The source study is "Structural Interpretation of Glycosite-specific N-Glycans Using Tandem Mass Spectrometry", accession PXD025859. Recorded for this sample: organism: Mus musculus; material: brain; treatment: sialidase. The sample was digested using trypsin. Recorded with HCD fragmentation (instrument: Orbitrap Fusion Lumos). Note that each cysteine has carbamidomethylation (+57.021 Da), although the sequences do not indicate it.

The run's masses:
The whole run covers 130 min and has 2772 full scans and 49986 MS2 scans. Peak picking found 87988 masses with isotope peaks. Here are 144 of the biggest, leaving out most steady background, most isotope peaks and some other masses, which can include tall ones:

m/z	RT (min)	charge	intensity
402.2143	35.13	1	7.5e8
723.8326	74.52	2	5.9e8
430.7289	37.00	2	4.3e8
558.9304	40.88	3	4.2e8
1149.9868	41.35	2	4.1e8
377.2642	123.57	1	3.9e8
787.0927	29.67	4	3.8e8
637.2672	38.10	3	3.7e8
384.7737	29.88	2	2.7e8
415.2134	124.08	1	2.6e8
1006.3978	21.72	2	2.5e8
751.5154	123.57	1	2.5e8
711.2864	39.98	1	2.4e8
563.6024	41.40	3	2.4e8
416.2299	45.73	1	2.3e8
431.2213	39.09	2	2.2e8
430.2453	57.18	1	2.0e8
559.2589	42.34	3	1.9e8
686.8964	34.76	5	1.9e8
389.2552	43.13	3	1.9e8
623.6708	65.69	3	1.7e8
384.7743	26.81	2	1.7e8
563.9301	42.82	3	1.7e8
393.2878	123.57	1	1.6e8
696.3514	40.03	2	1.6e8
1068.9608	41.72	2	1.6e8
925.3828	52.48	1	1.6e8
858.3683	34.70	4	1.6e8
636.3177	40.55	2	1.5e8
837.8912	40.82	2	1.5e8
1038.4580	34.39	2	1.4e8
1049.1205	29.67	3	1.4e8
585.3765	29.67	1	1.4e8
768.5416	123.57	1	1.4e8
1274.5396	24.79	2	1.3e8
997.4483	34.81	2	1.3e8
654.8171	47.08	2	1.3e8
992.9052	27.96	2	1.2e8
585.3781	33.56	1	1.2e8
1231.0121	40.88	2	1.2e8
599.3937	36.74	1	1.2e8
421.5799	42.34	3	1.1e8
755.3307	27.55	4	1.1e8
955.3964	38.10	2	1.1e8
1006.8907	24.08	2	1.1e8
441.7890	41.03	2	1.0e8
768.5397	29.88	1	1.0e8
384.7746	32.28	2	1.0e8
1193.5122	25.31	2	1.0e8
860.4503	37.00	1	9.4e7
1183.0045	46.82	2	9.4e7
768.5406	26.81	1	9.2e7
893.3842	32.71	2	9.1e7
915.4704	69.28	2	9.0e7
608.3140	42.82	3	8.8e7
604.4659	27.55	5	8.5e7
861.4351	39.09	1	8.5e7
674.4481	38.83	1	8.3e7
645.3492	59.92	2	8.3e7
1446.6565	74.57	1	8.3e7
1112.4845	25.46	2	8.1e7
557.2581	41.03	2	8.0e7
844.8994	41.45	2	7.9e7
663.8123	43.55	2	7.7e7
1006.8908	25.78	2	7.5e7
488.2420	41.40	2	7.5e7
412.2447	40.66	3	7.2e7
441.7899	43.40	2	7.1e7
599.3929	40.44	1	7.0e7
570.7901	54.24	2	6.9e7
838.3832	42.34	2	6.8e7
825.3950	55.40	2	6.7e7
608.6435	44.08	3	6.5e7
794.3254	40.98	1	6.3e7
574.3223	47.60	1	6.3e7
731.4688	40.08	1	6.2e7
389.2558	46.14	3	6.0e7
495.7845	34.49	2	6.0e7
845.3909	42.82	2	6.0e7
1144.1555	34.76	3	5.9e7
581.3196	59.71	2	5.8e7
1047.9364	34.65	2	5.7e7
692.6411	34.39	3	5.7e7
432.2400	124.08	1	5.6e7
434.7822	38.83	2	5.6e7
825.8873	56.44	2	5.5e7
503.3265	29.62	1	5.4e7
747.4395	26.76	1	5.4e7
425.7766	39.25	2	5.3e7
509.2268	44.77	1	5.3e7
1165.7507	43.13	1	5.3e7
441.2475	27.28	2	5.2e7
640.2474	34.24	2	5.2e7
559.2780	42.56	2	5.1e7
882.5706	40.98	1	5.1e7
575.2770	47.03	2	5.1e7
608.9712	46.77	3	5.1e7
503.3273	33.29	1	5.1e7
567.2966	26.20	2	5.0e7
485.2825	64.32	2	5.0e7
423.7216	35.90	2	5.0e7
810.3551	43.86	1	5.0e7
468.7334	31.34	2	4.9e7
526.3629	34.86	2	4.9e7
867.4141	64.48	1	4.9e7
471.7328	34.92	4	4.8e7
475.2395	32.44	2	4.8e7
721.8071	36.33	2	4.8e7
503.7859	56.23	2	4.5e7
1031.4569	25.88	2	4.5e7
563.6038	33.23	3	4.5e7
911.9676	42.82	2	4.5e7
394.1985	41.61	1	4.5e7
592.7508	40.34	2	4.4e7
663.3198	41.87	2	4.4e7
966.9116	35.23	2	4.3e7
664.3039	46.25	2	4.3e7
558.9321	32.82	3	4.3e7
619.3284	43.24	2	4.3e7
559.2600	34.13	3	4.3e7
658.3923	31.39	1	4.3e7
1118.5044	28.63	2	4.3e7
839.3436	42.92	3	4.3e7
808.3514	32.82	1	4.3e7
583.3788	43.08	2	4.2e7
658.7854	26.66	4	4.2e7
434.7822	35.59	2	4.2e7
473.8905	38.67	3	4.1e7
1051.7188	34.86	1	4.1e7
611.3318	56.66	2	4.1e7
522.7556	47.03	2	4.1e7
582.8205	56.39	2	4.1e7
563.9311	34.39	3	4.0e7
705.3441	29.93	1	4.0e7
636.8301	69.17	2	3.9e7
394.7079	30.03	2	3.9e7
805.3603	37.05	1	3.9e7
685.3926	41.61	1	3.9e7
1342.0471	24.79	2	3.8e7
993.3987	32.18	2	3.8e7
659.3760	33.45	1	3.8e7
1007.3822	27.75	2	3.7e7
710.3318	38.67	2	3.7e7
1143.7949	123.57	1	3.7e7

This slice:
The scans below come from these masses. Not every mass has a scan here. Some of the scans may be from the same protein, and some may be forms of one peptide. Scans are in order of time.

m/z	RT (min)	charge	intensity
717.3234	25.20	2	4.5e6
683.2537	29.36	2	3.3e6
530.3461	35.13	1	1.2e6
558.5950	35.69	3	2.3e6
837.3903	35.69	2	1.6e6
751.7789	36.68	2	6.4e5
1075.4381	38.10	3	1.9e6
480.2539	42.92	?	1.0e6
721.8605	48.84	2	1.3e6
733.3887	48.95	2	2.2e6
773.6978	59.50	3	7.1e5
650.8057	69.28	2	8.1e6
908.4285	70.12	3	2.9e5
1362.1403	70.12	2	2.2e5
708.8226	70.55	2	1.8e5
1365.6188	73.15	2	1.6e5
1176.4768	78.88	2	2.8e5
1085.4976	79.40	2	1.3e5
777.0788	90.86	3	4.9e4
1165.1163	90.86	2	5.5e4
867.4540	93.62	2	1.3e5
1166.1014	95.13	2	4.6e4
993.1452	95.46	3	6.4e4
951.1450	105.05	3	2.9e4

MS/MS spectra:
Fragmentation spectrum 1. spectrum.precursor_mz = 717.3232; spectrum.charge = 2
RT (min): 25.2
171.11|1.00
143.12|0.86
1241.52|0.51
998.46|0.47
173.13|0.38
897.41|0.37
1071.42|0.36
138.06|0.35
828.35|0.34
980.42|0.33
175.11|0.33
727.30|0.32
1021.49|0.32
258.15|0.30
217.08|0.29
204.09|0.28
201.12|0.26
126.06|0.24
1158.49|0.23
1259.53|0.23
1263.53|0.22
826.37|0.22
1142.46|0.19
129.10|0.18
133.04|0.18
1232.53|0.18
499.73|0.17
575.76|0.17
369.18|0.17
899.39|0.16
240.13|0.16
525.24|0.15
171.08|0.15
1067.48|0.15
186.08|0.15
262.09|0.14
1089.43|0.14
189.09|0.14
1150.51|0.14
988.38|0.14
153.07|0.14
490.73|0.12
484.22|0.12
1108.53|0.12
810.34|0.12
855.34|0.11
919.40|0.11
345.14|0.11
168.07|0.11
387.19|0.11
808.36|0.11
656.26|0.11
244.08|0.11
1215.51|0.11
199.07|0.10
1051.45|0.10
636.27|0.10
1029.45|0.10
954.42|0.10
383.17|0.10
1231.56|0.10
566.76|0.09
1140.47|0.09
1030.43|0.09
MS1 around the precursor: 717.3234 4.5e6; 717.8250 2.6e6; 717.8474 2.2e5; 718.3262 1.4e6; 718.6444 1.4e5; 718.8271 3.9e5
Peak annotations:
y2: 175.11
y9: 919.40
y12: 1263.53
b2: 171.11
b3: 258.15
b4: 387.19
b8: 826.37
b9: 897.41
b10: 998.46
b10^2: 499.73
b11: 1158.49
b12: 1259.53
y10-18: 1029.45
y10-17: 1030.43
b3-18: 240.13
b4-18: 369.18
b8-18: 808.36
b10-18^2: 490.73
b11-18: 1140.47
b12-18: 1241.52
a2: 143.12
TV-28 internal: 173.13
SE-28 internal: 189.09
SE-18 internal: 199.07
TV internal: 201.12
SE internal: 217.08
TC-18 internal: 244.08
TC internal: 262.09
SEQ internal: 345.14
SSHA internal: 383.17
Imm-C(cam): 133.04
Likeliest peptide: VASEQSSHATCTVG - confident

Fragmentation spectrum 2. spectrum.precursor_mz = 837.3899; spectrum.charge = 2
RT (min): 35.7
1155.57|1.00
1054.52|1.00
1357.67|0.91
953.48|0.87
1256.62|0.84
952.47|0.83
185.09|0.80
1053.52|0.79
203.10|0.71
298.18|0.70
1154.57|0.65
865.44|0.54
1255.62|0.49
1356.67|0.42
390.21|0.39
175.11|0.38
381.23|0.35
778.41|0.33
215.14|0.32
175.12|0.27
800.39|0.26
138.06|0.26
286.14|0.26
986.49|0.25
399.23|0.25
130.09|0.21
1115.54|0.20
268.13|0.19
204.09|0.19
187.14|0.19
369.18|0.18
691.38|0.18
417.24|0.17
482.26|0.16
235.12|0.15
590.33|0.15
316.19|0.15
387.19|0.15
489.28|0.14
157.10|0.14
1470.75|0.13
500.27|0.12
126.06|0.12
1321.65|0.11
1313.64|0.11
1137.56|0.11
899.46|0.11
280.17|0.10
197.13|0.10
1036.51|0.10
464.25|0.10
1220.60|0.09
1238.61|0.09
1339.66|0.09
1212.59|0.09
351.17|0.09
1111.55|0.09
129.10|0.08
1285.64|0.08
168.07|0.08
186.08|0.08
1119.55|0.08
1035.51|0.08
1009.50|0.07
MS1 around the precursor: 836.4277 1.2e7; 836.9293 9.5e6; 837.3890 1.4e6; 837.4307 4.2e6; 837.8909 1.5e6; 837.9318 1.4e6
Peak annotations:
y3: 381.23
y8: 800.39
y9: 899.46
y10: 986.49
y11: 1115.54
y13: 1285.64
y1-18: 129.10
y1-17: 130.09
Likeliest peptide: GDDTGLESVSSSGTPHK - probable

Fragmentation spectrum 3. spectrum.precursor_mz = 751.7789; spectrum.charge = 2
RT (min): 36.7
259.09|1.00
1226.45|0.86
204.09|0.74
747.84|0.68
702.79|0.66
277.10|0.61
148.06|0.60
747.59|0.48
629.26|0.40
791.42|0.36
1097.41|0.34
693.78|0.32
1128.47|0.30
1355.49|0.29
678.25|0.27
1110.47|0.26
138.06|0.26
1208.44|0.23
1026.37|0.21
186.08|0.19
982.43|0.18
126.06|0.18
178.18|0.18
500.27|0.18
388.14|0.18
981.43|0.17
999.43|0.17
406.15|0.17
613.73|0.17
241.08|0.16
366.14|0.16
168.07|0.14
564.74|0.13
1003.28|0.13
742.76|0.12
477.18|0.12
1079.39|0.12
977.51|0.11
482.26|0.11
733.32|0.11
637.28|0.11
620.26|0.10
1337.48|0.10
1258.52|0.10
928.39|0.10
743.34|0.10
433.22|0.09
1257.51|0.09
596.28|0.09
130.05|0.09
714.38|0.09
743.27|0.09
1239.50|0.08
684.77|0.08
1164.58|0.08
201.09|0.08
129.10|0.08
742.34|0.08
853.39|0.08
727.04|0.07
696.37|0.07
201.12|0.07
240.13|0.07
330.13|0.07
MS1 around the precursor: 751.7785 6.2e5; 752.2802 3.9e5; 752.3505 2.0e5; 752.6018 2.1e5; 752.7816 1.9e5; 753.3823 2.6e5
Peak annotations:
y1: 148.06
y2: 277.10
y3: 406.15
y4: 477.18
y8: 1003.28
b4: 500.27
b8: 1026.37
b9: 1097.41
b10: 1226.45
b10^2: 613.73
b11: 1355.49
b11^2: 678.25
y1-18: 130.05
y2-18: 259.09
y3-18: 388.14
b2-18: 240.13
b4-18: 482.26
b8-98: 928.39
b9-98: 999.43
b9-18: 1079.39
b10-98: 1128.47
b10-18: 1208.44
b10-98^2: 564.74
b11-98: 1257.51
b11-18: 1337.48
b11-98^2: 629.26
precursor-98^2: 702.79
EA internal: 201.09
EAE internal: 330.13
b11-98 13C: 1258.52
Likeliest peptide: EKEIS[+79.9663]DDEAEEE - probable

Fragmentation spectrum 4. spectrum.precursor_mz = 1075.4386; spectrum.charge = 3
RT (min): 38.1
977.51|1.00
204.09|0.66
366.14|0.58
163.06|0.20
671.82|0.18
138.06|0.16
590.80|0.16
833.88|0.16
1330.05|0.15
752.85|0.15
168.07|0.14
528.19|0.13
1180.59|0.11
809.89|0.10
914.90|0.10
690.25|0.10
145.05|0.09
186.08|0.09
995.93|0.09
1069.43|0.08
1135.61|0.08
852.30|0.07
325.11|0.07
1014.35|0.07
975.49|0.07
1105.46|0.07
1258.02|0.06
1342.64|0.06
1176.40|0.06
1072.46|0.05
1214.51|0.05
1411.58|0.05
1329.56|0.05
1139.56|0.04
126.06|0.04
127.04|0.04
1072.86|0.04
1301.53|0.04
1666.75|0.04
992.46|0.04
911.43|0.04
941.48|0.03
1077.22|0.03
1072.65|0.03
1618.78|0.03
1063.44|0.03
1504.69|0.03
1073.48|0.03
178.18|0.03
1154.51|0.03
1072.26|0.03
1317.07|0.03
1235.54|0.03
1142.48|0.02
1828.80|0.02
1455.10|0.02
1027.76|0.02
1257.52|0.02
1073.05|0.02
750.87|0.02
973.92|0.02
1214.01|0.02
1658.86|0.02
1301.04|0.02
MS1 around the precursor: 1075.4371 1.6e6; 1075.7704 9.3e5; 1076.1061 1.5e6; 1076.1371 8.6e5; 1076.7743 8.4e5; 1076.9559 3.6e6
Peak annotations:
y21^2: 973.92
y24^2: 1142.48
y26^2: 1214.51
y27^2: 1258.02
y28^2: 1301.53
y29^2: 1330.05
y30^2: 1411.58
y31^2: 1455.10
y13-18: 1154.51
precursor-18^3: 1069.43
Likeliest peptide: SGGNSYGSSGSSSYN[+0.9840]TGSHGGYGTGSGGSSSYQGK - unlikely; alternatively SGGNSYGSSGSSSYNTGSHGGYGTGSGGSSSYQ[+0.9840]GK - unlikely

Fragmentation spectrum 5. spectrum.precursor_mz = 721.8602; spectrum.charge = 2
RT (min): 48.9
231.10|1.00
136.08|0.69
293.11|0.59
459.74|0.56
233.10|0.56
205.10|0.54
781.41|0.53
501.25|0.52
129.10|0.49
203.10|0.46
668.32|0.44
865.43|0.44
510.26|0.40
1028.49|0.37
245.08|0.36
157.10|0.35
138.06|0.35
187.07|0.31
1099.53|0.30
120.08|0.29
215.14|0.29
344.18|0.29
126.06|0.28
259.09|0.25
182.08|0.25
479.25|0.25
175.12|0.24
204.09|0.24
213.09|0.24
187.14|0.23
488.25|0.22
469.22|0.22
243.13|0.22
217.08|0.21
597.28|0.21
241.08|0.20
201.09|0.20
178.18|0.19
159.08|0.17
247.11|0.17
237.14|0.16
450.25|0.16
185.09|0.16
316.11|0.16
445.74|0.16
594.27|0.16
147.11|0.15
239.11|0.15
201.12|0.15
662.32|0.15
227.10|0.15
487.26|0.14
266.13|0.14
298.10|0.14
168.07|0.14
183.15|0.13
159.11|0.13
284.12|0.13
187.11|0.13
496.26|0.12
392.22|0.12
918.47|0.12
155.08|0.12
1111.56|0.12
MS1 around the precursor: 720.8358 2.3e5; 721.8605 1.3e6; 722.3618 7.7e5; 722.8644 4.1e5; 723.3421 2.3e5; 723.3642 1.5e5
Peak annotations:
y1: 147.11
y4: 392.22
y5: 479.25
y6: 594.27
y9: 865.43
y10: 1028.49
y11: 1099.53
b2: 231.10
b3: 344.18
y1-18: 129.10
b2-18: 213.09
a2: 203.10
Imm-Y: 136.08
Likeliest peptide: TEIAYGTLDSGSTK - confident

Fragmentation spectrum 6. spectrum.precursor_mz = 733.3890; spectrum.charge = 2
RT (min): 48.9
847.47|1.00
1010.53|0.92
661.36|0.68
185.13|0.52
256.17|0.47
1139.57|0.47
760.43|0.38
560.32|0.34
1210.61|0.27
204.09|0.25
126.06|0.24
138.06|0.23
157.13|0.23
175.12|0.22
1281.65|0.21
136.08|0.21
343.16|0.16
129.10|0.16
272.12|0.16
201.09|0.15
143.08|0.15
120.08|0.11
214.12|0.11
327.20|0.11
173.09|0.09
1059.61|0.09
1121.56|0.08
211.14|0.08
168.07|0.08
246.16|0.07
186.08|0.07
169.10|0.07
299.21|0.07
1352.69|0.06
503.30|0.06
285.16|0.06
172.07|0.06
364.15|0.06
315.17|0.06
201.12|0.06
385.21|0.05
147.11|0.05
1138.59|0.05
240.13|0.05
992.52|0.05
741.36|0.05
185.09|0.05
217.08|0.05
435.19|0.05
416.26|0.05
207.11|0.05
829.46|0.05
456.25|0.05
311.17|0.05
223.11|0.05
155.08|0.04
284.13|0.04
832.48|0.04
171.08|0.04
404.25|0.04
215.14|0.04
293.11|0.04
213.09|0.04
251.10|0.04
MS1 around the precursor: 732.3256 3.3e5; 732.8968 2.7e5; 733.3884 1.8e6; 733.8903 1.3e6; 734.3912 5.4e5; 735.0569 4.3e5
Peak annotations:
y1: 175.12
y2: 246.16
y4: 416.26
y5: 503.30
y6: 560.32
y7: 661.36
y8: 760.43
y9: 847.47
y10: 1010.53
y11: 1139.57
y12: 1210.61
y13: 1281.65
y14: 1352.69
b2: 185.13
b3: 256.17
b4: 327.20
b5: 456.25
y9-18: 829.46
y10-18: 992.52
a2: 157.13
a4: 299.21
AA internal: 143.08
AQ[+0.9840]-28 internal: 173.09
AQ[+0.9840] internal: 201.09
VT internal: 201.12
AAA internal: 214.12
YS-28 internal: 223.11
YS internal: 251.10
AAQ[+0.9840] internal: 272.12
Q[+0.9840]Y internal: 293.11
GSAV internal: 315.17
AAAQ[+0.9840] internal: 343.16
AQ[+0.9840]Y internal: 364.15
AAQ[+0.9840]Y internal: 435.19
Imm-Y: 136.08
Likeliest peptide: IAAAQ[+0.9840]YSVTGSAVAR - confident

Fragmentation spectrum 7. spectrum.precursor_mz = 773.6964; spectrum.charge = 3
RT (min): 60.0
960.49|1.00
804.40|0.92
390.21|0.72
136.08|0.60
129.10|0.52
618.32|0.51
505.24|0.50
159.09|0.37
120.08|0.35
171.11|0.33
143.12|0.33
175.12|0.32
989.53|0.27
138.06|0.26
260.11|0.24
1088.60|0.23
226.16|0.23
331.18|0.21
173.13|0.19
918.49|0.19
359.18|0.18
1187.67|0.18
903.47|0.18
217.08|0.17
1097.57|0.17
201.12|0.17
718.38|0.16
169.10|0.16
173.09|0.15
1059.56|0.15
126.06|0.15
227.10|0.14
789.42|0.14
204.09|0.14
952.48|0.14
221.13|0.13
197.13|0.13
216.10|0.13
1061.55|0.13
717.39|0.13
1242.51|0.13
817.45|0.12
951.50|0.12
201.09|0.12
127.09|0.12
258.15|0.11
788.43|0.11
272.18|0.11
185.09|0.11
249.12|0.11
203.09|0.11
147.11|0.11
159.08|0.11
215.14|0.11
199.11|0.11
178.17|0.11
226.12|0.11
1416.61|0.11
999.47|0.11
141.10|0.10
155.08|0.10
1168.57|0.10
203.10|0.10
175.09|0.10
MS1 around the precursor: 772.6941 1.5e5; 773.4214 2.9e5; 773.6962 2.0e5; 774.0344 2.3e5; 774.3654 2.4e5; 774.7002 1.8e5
Peak annotations:
y1: 175.12
y4: 390.21
y5: 505.24
y6: 618.32
y7: 804.40
y8: 903.47
y9: 960.49
y10: 1059.56
b2: 171.11
b3: 258.15
b14: 1416.61
b12-18: 1242.51
a2: 143.12
AT-18 internal: 155.08
AS internal: 159.08
AT internal: 173.09
TV-28 internal: 173.13
TV internal: 201.12
AGS internal: 216.10
SE internal: 217.08
Imm-W: 159.09
Likeliest peptide: VASEQ[+0.9840]SSHATCTVGVWIDAGSR - likely

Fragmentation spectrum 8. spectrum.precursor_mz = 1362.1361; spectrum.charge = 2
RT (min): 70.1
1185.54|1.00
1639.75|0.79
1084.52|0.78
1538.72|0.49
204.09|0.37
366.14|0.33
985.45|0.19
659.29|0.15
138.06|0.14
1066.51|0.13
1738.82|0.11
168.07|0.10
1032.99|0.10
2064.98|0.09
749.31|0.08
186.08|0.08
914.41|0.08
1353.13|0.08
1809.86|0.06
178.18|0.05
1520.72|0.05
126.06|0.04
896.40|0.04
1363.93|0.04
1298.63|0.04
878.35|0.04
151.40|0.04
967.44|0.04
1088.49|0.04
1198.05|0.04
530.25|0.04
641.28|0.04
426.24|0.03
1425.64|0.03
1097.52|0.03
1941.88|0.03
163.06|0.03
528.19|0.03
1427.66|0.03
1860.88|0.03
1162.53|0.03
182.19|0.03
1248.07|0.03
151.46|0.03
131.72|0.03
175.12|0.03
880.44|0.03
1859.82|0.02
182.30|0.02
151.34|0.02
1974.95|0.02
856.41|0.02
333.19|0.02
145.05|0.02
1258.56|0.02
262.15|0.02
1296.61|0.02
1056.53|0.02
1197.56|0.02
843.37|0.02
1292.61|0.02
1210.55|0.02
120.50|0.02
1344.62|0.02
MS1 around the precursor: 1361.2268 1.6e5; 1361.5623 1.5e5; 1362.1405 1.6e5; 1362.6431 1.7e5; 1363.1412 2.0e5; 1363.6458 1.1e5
Peak annotations:
y1: 175.12
y2: 262.15
y3: 333.19
y7: 749.31
y8: 878.35
y10: 1088.49
y11: 1185.54
y12: 1298.63
y13: 1427.66
y15: 1639.75
y16: 1738.82
y17: 1809.86
y20: 2064.98
y20^2: 1032.99
y21^2: 1097.52
y23^2: 1197.56
y24^2: 1248.07
b5: 530.25
b6: 659.29
b8: 843.37
b9: 914.41
b10: 985.45
b11: 1084.52
b13: 1296.61
b14: 1425.64
b15: 1538.72
b19: 1974.95
b6-18: 641.28
b9-18: 896.40
b10-18: 967.44
b11-18: 1066.51
b15-18: 1520.72
a11: 1056.53
precursor-18^2: 1353.13
PSAAV internal: 426.24
Likeliest peptide: EVTAEEPSAAVPDEIPPLEGDEDASR - confident

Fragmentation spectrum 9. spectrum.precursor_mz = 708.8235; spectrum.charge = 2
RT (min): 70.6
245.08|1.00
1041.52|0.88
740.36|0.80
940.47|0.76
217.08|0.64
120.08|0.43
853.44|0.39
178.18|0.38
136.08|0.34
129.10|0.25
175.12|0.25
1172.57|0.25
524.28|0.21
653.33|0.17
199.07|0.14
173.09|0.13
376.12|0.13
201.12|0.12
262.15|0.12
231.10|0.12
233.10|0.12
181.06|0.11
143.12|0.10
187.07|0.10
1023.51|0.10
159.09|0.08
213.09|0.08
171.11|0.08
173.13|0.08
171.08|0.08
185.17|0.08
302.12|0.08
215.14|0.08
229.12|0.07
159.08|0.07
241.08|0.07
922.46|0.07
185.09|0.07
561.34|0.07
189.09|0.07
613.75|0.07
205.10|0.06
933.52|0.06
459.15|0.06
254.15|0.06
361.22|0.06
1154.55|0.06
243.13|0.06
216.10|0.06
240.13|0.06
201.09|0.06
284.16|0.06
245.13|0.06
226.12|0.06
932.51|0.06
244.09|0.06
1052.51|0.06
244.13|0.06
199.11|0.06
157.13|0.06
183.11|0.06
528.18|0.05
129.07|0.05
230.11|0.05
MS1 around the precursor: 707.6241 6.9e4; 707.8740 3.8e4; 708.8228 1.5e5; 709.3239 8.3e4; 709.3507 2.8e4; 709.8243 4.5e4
Peak annotations:
y1: 175.12
y2: 262.15
y3: 361.22
y4: 524.28
y5: 653.33
y6: 740.36
y7: 853.44
y8: 940.47
y9: 1041.52
y10: 1172.57
b2: 245.08
b3: 376.12
y2-17: 245.13
y8-18: 922.46
y9-18: 1023.51
y10-18: 1154.55
b4-18: 459.15
a2: 217.08
TS-18 internal: 171.08
SL-28 internal: 173.13
SL-18 internal: 183.11
TS internal: 189.09
SL internal: 201.12
MT-28 internal: 205.10
MT internal: 233.10
Imm-Y: 136.08
Likeliest peptide: DEMTSLSEYVSR - confident

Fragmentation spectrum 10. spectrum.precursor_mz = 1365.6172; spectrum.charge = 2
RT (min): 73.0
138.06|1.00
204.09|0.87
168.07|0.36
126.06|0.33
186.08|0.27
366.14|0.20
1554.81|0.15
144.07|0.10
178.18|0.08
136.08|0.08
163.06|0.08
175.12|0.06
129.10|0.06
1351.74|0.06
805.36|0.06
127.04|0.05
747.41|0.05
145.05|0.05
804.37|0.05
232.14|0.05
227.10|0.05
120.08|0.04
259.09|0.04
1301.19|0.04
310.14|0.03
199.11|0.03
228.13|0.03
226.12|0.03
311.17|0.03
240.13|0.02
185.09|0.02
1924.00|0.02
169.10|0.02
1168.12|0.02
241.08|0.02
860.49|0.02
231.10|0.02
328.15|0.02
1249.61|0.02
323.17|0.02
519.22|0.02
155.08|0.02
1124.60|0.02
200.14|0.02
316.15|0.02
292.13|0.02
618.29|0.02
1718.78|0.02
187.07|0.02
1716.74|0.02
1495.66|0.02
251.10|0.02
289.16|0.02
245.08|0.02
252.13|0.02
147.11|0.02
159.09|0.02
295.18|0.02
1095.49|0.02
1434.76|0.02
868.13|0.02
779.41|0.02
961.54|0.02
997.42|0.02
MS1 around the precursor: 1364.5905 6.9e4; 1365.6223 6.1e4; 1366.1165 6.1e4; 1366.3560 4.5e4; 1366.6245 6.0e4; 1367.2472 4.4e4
Peak annotations:
y1: 147.11
y6: 747.41
y7: 860.49
y8: 961.54
y9: 1124.60
b2: 228.13
y1-18: 129.10
a2: 200.14
HexNAc fragment oxonium: 138.06
HexNAc fragment oxonium: 144.07
HexNAc-2H2O oxonium: 168.07
HexNAc-H2O oxonium: 186.08
HexNAc oxonium: 204.09
HexHexNAc oxonium: 366.14
Y0: 1351.74
Y1: 1554.81
Imm-Y: 136.08
Likeliest peptide: INYTINIMELK, glycosylated (about 1378 Da of glycan, composition uncertain) - probable

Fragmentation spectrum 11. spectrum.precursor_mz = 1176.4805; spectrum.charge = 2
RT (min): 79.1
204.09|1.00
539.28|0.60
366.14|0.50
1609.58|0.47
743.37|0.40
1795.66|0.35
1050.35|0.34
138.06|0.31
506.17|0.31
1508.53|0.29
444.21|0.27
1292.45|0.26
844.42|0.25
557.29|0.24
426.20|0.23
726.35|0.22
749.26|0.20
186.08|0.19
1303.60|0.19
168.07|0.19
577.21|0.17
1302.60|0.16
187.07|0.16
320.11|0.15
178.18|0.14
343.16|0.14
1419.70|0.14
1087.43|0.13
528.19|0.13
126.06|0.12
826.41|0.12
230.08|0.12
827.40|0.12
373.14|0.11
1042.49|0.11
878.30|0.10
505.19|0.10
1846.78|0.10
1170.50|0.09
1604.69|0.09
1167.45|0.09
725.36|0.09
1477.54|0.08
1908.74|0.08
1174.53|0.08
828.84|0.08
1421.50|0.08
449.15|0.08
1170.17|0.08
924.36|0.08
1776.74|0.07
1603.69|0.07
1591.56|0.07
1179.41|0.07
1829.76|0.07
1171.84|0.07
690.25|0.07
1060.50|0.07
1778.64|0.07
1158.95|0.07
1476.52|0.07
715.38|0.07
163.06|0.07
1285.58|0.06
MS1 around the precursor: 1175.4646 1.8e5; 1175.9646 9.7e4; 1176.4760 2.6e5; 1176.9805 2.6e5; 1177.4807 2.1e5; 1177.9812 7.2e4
Peak annotations:
y3: 320.11
y4: 449.15
y5: 506.17
y6: 577.21
y8: 749.26
y9: 878.30
y11: 1050.35
y13: 1292.45
y14: 1421.50
y15: 1508.53
y16: 1609.58
y17: 1795.66
y18: 1908.74
b2: 230.08
b3: 343.16
b4: 444.21
b5: 557.29
b6: 743.37
b7: 844.42
b9: 1060.50
b10: 1174.53
b11: 1302.60
b14: 1603.69
b17: 1846.78
y16-18: 1591.56
y17-17: 1778.64
b4-18: 426.20
b5-18: 539.28
b6-18: 725.36
b6-17: 726.35
b7-18: 826.41
b7-17: 827.40
b9-18: 1042.49
b11-17: 1285.58
b17-17: 1829.76
a6: 715.38
EG internal: 187.07
EGDA internal: 373.14
b11 13C: 1303.60
b14 13C: 1604.69
Likeliest peptide: DNLTLWTSENQGDEGDAGEGEN[+0.9840] - confident

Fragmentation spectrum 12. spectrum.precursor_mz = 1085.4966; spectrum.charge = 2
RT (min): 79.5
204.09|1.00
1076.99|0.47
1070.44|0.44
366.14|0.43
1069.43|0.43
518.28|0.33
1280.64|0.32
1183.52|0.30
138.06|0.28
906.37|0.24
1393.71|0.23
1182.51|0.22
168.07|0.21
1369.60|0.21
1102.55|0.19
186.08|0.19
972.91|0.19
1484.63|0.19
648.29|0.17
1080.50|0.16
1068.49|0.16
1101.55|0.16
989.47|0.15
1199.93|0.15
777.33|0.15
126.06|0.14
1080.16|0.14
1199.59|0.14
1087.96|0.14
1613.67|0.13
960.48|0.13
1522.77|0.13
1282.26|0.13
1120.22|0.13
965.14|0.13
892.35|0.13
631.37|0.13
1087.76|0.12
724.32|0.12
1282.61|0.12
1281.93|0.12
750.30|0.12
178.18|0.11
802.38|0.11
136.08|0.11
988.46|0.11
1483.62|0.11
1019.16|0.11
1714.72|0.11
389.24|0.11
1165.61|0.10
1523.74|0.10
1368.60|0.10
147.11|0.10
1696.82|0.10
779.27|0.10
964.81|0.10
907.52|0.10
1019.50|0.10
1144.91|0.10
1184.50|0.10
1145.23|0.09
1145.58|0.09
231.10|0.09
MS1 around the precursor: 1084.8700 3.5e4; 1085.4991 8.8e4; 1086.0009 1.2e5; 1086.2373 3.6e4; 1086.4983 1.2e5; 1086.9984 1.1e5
Peak annotations:
y1: 147.11
y6: 648.29
y7: 777.33
y8: 906.37
y9: 1069.43
y10: 1182.51
y11: 1368.60
y12: 1483.62
b7: 802.38
b8: 988.46
b9: 1101.55
Imm-Y: 136.08
y9 13C: 1070.44
b9 13C: 1102.55
y10 13C: 1183.52
y12 13C: 1484.63
Likeliest peptide: LLTETEDWLYEEGEDQ[+0.9840]AK - likely

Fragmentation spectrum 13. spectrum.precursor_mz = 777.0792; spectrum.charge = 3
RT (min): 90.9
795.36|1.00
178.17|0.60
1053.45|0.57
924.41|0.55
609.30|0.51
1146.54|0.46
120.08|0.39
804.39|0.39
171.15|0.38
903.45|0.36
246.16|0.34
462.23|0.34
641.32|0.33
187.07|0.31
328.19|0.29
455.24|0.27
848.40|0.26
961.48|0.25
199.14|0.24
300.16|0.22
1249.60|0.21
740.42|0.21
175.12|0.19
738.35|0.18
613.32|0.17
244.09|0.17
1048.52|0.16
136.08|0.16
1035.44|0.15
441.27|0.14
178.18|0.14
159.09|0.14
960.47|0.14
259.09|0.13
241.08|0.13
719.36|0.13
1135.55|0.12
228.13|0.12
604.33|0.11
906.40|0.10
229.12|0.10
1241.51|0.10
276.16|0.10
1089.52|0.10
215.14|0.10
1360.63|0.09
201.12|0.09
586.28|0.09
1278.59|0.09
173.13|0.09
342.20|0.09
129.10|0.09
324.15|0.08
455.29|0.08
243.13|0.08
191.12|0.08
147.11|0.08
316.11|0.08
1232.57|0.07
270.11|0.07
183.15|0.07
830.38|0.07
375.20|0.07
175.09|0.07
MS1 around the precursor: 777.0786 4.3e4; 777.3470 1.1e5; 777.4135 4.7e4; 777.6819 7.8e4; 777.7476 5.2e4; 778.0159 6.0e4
Peak annotations:
y1: 147.11
y2: 276.16
y5: 604.33
y6: 719.36
y7: 848.40
y8: 961.48
y9: 1048.52
y10: 1135.55
y11: 1249.60
b2: 199.14
b3: 328.19
b4: 441.27
b7: 740.42
y1-18: 129.10
y7-18: 830.38
y11-17: 1232.57
y12-17: 1360.63
a2: 171.15
LAD internal: 300.16
VEL internal: 342.20
VELL internal: 455.29
Likeliest peptide: VVELLADIVQNSSLEDSQIEK - confident
Probable co-eluting peptide: AFVHWYVGEGMEEGEFSEAR/3 at m/z 777.35, with y1 175.12, y2 246.16, y3 375.20, b4 455.24, y4 462.23, y5 609.30, b5 641.32, y6 738.35, y7 795.36, b6 804.39, b7 903.45, y8 924.41, b8 960.47, y9 1053.45, b9 1089.52, b10 1146.54, y11 1241.51

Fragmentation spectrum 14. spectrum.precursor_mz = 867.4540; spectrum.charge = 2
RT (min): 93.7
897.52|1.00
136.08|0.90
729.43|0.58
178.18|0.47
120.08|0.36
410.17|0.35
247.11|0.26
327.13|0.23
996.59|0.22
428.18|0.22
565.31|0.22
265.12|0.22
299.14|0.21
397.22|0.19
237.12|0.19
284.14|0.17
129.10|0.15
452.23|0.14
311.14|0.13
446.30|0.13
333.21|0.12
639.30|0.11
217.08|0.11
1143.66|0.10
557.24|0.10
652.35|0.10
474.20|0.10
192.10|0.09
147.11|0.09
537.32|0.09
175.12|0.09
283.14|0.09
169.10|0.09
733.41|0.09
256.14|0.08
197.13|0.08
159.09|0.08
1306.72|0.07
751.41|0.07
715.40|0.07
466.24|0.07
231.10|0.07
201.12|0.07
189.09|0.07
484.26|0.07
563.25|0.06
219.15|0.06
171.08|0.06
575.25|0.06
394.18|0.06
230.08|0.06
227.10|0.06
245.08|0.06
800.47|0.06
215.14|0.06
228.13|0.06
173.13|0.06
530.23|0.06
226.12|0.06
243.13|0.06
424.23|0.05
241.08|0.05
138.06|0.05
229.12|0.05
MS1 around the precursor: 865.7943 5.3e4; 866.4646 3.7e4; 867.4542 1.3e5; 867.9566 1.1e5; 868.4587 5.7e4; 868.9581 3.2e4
Peak annotations:
y1: 147.11
y3: 333.21
y4: 446.30
y6: 729.43
y7: 800.47
y8: 897.52
y9: 996.59
y10: 1143.66
y11: 1306.72
b2: 265.12
b3: 428.18
y1-18: 129.10
b2-18: 247.11
b3-18: 410.17
a2: 237.12
PA internal: 169.10
LS-28 internal: 173.13
VP internal: 197.13
LS internal: 201.12
PW-28 internal: 256.14
YF-28 internal: 283.14
PW internal: 284.14
YY-28 internal: 299.14
YF internal: 311.14
YY internal: 327.13
PWL internal: 397.22
PAPW internal: 452.23
YYF internal: 474.20
PWLS internal: 484.26
PAPWL internal: 565.31
TYYF internal: 575.25
PAPWLS internal: 652.35
Imm-F: 120.08
Imm-Y: 136.08
Imm-W: 159.09
Likeliest peptide: YTYYFVPAPWLSVK - confident

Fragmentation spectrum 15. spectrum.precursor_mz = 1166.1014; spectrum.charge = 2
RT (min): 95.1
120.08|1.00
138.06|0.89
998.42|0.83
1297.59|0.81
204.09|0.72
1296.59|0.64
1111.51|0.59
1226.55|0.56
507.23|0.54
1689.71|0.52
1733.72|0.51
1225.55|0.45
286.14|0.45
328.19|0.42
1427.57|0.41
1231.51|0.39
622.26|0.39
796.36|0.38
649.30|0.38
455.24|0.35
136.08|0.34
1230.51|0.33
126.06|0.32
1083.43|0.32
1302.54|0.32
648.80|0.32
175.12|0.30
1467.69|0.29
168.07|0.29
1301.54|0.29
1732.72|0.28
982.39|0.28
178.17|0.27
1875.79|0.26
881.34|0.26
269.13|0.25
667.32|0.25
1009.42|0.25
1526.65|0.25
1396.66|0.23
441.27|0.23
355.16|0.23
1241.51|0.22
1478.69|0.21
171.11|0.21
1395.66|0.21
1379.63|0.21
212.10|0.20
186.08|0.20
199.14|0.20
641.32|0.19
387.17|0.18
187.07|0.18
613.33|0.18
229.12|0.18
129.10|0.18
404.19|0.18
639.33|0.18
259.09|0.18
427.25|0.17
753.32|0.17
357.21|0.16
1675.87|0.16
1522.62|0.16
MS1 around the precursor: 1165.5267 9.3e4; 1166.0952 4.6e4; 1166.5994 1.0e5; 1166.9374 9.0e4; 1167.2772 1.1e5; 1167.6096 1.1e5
Peak annotations:
y12: 1379.63
y13: 1478.69
b2: 199.14
b3: 328.19
b4: 441.27
y1-18: 129.10
Likeliest peptide: VVELLADIVQ[+0.9840]NSSLEDSQ[+0.9840]IEK - unlikely; alternatively VVELLADIVQ[+0.9840]N[+0.9840]SSLEDSQIEK - unlikely; alternatively VVELLADIVQN[+0.9840]SSLEDSQ[+0.9840]IEK - unlikely

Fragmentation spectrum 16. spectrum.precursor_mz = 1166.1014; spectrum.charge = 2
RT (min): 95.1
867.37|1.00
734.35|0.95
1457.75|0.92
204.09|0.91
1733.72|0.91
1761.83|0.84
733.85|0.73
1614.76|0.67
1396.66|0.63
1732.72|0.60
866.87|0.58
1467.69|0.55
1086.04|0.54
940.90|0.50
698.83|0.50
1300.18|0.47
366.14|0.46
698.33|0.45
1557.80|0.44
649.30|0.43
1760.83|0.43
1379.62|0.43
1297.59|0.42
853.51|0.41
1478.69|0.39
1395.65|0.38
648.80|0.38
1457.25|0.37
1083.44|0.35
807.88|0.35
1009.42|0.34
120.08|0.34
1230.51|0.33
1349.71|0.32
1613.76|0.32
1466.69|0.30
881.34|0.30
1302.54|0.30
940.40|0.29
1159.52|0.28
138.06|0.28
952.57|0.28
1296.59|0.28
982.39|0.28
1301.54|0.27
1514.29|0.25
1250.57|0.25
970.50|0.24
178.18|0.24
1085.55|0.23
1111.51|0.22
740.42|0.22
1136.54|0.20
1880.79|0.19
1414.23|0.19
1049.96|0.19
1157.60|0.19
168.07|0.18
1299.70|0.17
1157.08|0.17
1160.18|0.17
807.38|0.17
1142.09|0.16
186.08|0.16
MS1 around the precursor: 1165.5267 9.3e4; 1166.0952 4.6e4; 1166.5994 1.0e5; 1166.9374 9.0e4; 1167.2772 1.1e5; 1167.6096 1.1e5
Peak annotations:
y10: 1136.54
y11: 1250.57
y12: 1379.62
y13: 1478.69
b7: 740.42
b8: 853.51
b9: 952.57
Likeliest peptide: VVELLADIVQ[+0.9840]NSSLEDSQ[+0.9840]IEK - likely

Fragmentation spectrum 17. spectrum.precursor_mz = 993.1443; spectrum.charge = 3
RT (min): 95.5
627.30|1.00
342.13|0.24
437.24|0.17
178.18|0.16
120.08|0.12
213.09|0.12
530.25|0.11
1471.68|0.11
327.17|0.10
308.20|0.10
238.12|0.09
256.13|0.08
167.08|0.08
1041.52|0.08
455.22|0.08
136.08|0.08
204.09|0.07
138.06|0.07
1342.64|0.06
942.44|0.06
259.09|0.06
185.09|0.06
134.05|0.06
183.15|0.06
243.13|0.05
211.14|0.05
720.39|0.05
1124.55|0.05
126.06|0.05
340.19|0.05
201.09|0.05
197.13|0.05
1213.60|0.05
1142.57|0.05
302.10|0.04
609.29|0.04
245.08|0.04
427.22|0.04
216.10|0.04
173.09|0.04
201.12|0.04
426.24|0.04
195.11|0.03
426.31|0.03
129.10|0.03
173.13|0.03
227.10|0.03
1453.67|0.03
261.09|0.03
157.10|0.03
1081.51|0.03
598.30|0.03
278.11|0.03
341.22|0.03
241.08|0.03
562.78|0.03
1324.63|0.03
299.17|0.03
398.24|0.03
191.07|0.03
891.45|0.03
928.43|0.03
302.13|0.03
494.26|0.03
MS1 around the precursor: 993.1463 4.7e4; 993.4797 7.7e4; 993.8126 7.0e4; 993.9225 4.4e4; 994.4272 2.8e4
Peak annotations:
y1: 134.05
y2: 191.07
y5: 530.25
y6: 627.30
y10: 1081.51
b4: 341.22
b9: 942.44
b10: 1041.52
b11: 1142.57
b12: 1213.60
b13: 1342.64
b14: 1471.68
y3-18: 302.10
y6-18: 609.29
b11-18: 1124.55
b13-18: 1324.63
b14-18: 1453.67
PSA-18 internal: 238.12
PSA internal: 256.13
TAE internal: 302.13
IPP internal: 308.20
PSAA internal: 327.17
EIP internal: 340.19
PDE internal: 342.13
PSAAV internal: 426.24
EIPP internal: 437.24
PDEI internal: 455.22
PPLEG internal: 494.26
Likeliest peptide: LGLGIDEDEVTAEEPSAAVPDEIPPLEGD - probable

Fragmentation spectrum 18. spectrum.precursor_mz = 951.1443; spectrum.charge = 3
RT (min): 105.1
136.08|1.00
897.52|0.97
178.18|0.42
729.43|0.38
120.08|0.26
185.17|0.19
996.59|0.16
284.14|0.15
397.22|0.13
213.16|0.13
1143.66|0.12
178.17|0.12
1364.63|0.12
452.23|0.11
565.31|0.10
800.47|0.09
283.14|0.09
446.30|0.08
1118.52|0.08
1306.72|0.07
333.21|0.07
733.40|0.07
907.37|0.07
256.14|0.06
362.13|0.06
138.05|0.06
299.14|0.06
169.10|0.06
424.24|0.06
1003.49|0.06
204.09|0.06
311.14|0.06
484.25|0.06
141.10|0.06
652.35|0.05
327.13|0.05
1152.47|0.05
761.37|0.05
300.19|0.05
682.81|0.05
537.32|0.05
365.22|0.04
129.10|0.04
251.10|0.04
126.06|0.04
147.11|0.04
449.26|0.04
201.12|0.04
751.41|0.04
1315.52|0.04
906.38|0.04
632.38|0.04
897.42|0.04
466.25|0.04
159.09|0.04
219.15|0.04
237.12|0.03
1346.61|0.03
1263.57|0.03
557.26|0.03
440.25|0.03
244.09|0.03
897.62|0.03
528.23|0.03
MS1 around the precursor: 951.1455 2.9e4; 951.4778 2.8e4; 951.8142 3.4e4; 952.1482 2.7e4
Relative to scan 14, the neutral mass is about 1117.52 Da heavier. Recurring here: that scan's y3, y4, y6, y7, y8, y9, y10 and y11.
Peak annotations:
y1: 147.11
y3: 333.21
y4: 446.30
y5: 632.38
y6: 729.43
y6^2: 365.22
y7: 800.47
y8: 897.52
y8^2: 449.26
y9: 996.59
y10: 1143.66
y11: 1306.72
b2: 213.16
b3: 300.19
b8: 761.37
b10: 1003.49
b11: 1118.52
y1-18: 129.10
b5-18: 440.25
b12-18: 1263.57
b13-18: 1364.63
a2: 185.17
PA-28 internal: 141.10
PA internal: 169.10
LS internal: 201.12
PW-28 internal: 256.14
YF-28 internal: 283.14
PW internal: 284.14
YY-28 internal: 299.14
YF internal: 311.14
YY internal: 327.13
PWL internal: 397.22
PAPW internal: 452.23
PWLS internal: 484.25
PAPWL internal: 565.31
PAPWLS internal: 652.35
Imm-F: 120.08
Imm-Y: 136.08
Imm-W: 159.09
Likeliest peptide: IVSSASTDLQ[+0.9840]DYTYYFVPAPWLSVK - probable

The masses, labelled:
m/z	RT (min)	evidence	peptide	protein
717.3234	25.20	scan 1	VASEQSSHATCTVG	Uqcrc1
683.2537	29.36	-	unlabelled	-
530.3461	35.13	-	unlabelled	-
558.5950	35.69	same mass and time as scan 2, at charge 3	GDDTGLESVSSSGTPHK	Rap1gap
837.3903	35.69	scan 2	GDDTGLESVSSSGTPHK	Rap1gap
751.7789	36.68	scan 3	EKEIS[+79.9663]DDEAEEE	Hsp90ab1
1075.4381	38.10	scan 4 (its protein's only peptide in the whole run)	SGGNSYGSSGSSSYN[+0.9840]TGSHGGYGTGSGGSSSYQGK (only a guess)	Ilf3, if the peptide is right (rests on one peptide)
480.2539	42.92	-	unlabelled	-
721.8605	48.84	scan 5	TEIAYGTLDSGSTK	Gria2 (or a close relative)
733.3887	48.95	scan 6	IAAAQ[+0.9840]YSVTGSAVAR	Snap91
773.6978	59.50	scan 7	VASEQ[+0.9840]SSHATCTVGVWIDAGSR (uncertain)	Uqcrc1, if the peptide is right
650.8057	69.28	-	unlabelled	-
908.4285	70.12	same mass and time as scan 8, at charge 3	EVTAEEPSAAVPDEIPPLEGDEDASR	Hsp90ab1
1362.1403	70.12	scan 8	EVTAEEPSAAVPDEIPPLEGDEDASR	Hsp90ab1
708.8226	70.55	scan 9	DEMTSLSEYVSR	Hsp90ab1
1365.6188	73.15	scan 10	INYTINIMELK plus an N-glycan near 1378 Da; its composition is open	Gria2
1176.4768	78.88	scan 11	DNLTLWTSENQGDEGDAGEGEN[+0.9840]	Ywhab
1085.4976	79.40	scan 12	LLTETEDWLYEEGEDQ[+0.9840]AK (uncertain)	Hsph1, if the peptide is right
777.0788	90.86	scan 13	VVELLADIVQNSSLEDSQIEK	Uqcrc1
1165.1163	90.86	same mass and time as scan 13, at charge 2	VVELLADIVQNSSLEDSQIEK	Uqcrc1
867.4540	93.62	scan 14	YTYYFVPAPWLSVK	Ap2a1 (or a close relative)
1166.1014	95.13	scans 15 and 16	VVELLADIVQ[+0.9840]NSSLEDSQ[+0.9840]IEK (uncertain)	Uqcrc1, if the peptide is right
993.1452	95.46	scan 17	LGLGIDEDEVTAEEPSAAVPDEIPPLEGD	Hsp90ab1
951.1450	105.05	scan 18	IVSSASTDLQ[+0.9840]DYTYYFVPAPWLSVK	Ap2a1

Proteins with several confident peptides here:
- Scans 1 and 13: 2 peptides of Cytochrome b-c1 complex subunit 1, mitochondrial (Uqcrc1, Q9CZ13). These scans cover residues 59-72 and 143-163 of its 480 residues. Scans 7, 15 and 16 may belong here too.
- Scans 3, 8, 9 and 17: 4 peptides of Heat shock protein HSP 90-beta (Hsp90ab1, P11499). These scans cover residues 222-233, 464-475 and 686-719 of its 724 residues.
- Scans 5 and 10: 2 peptides of Glutamate receptor 2 (Gria2, P23819). These scans cover residues 369-379 and 664-677 of its 883 residues. 1 of the peptides could also come from a close relative.
- Scans 14 and 18: 2 peptides of AP-2 complex subunit alpha-1 (Ap2a1, P17426). These scans cover residues 236-260 of its 977 residues. 1 of the peptides could also come from a close relative.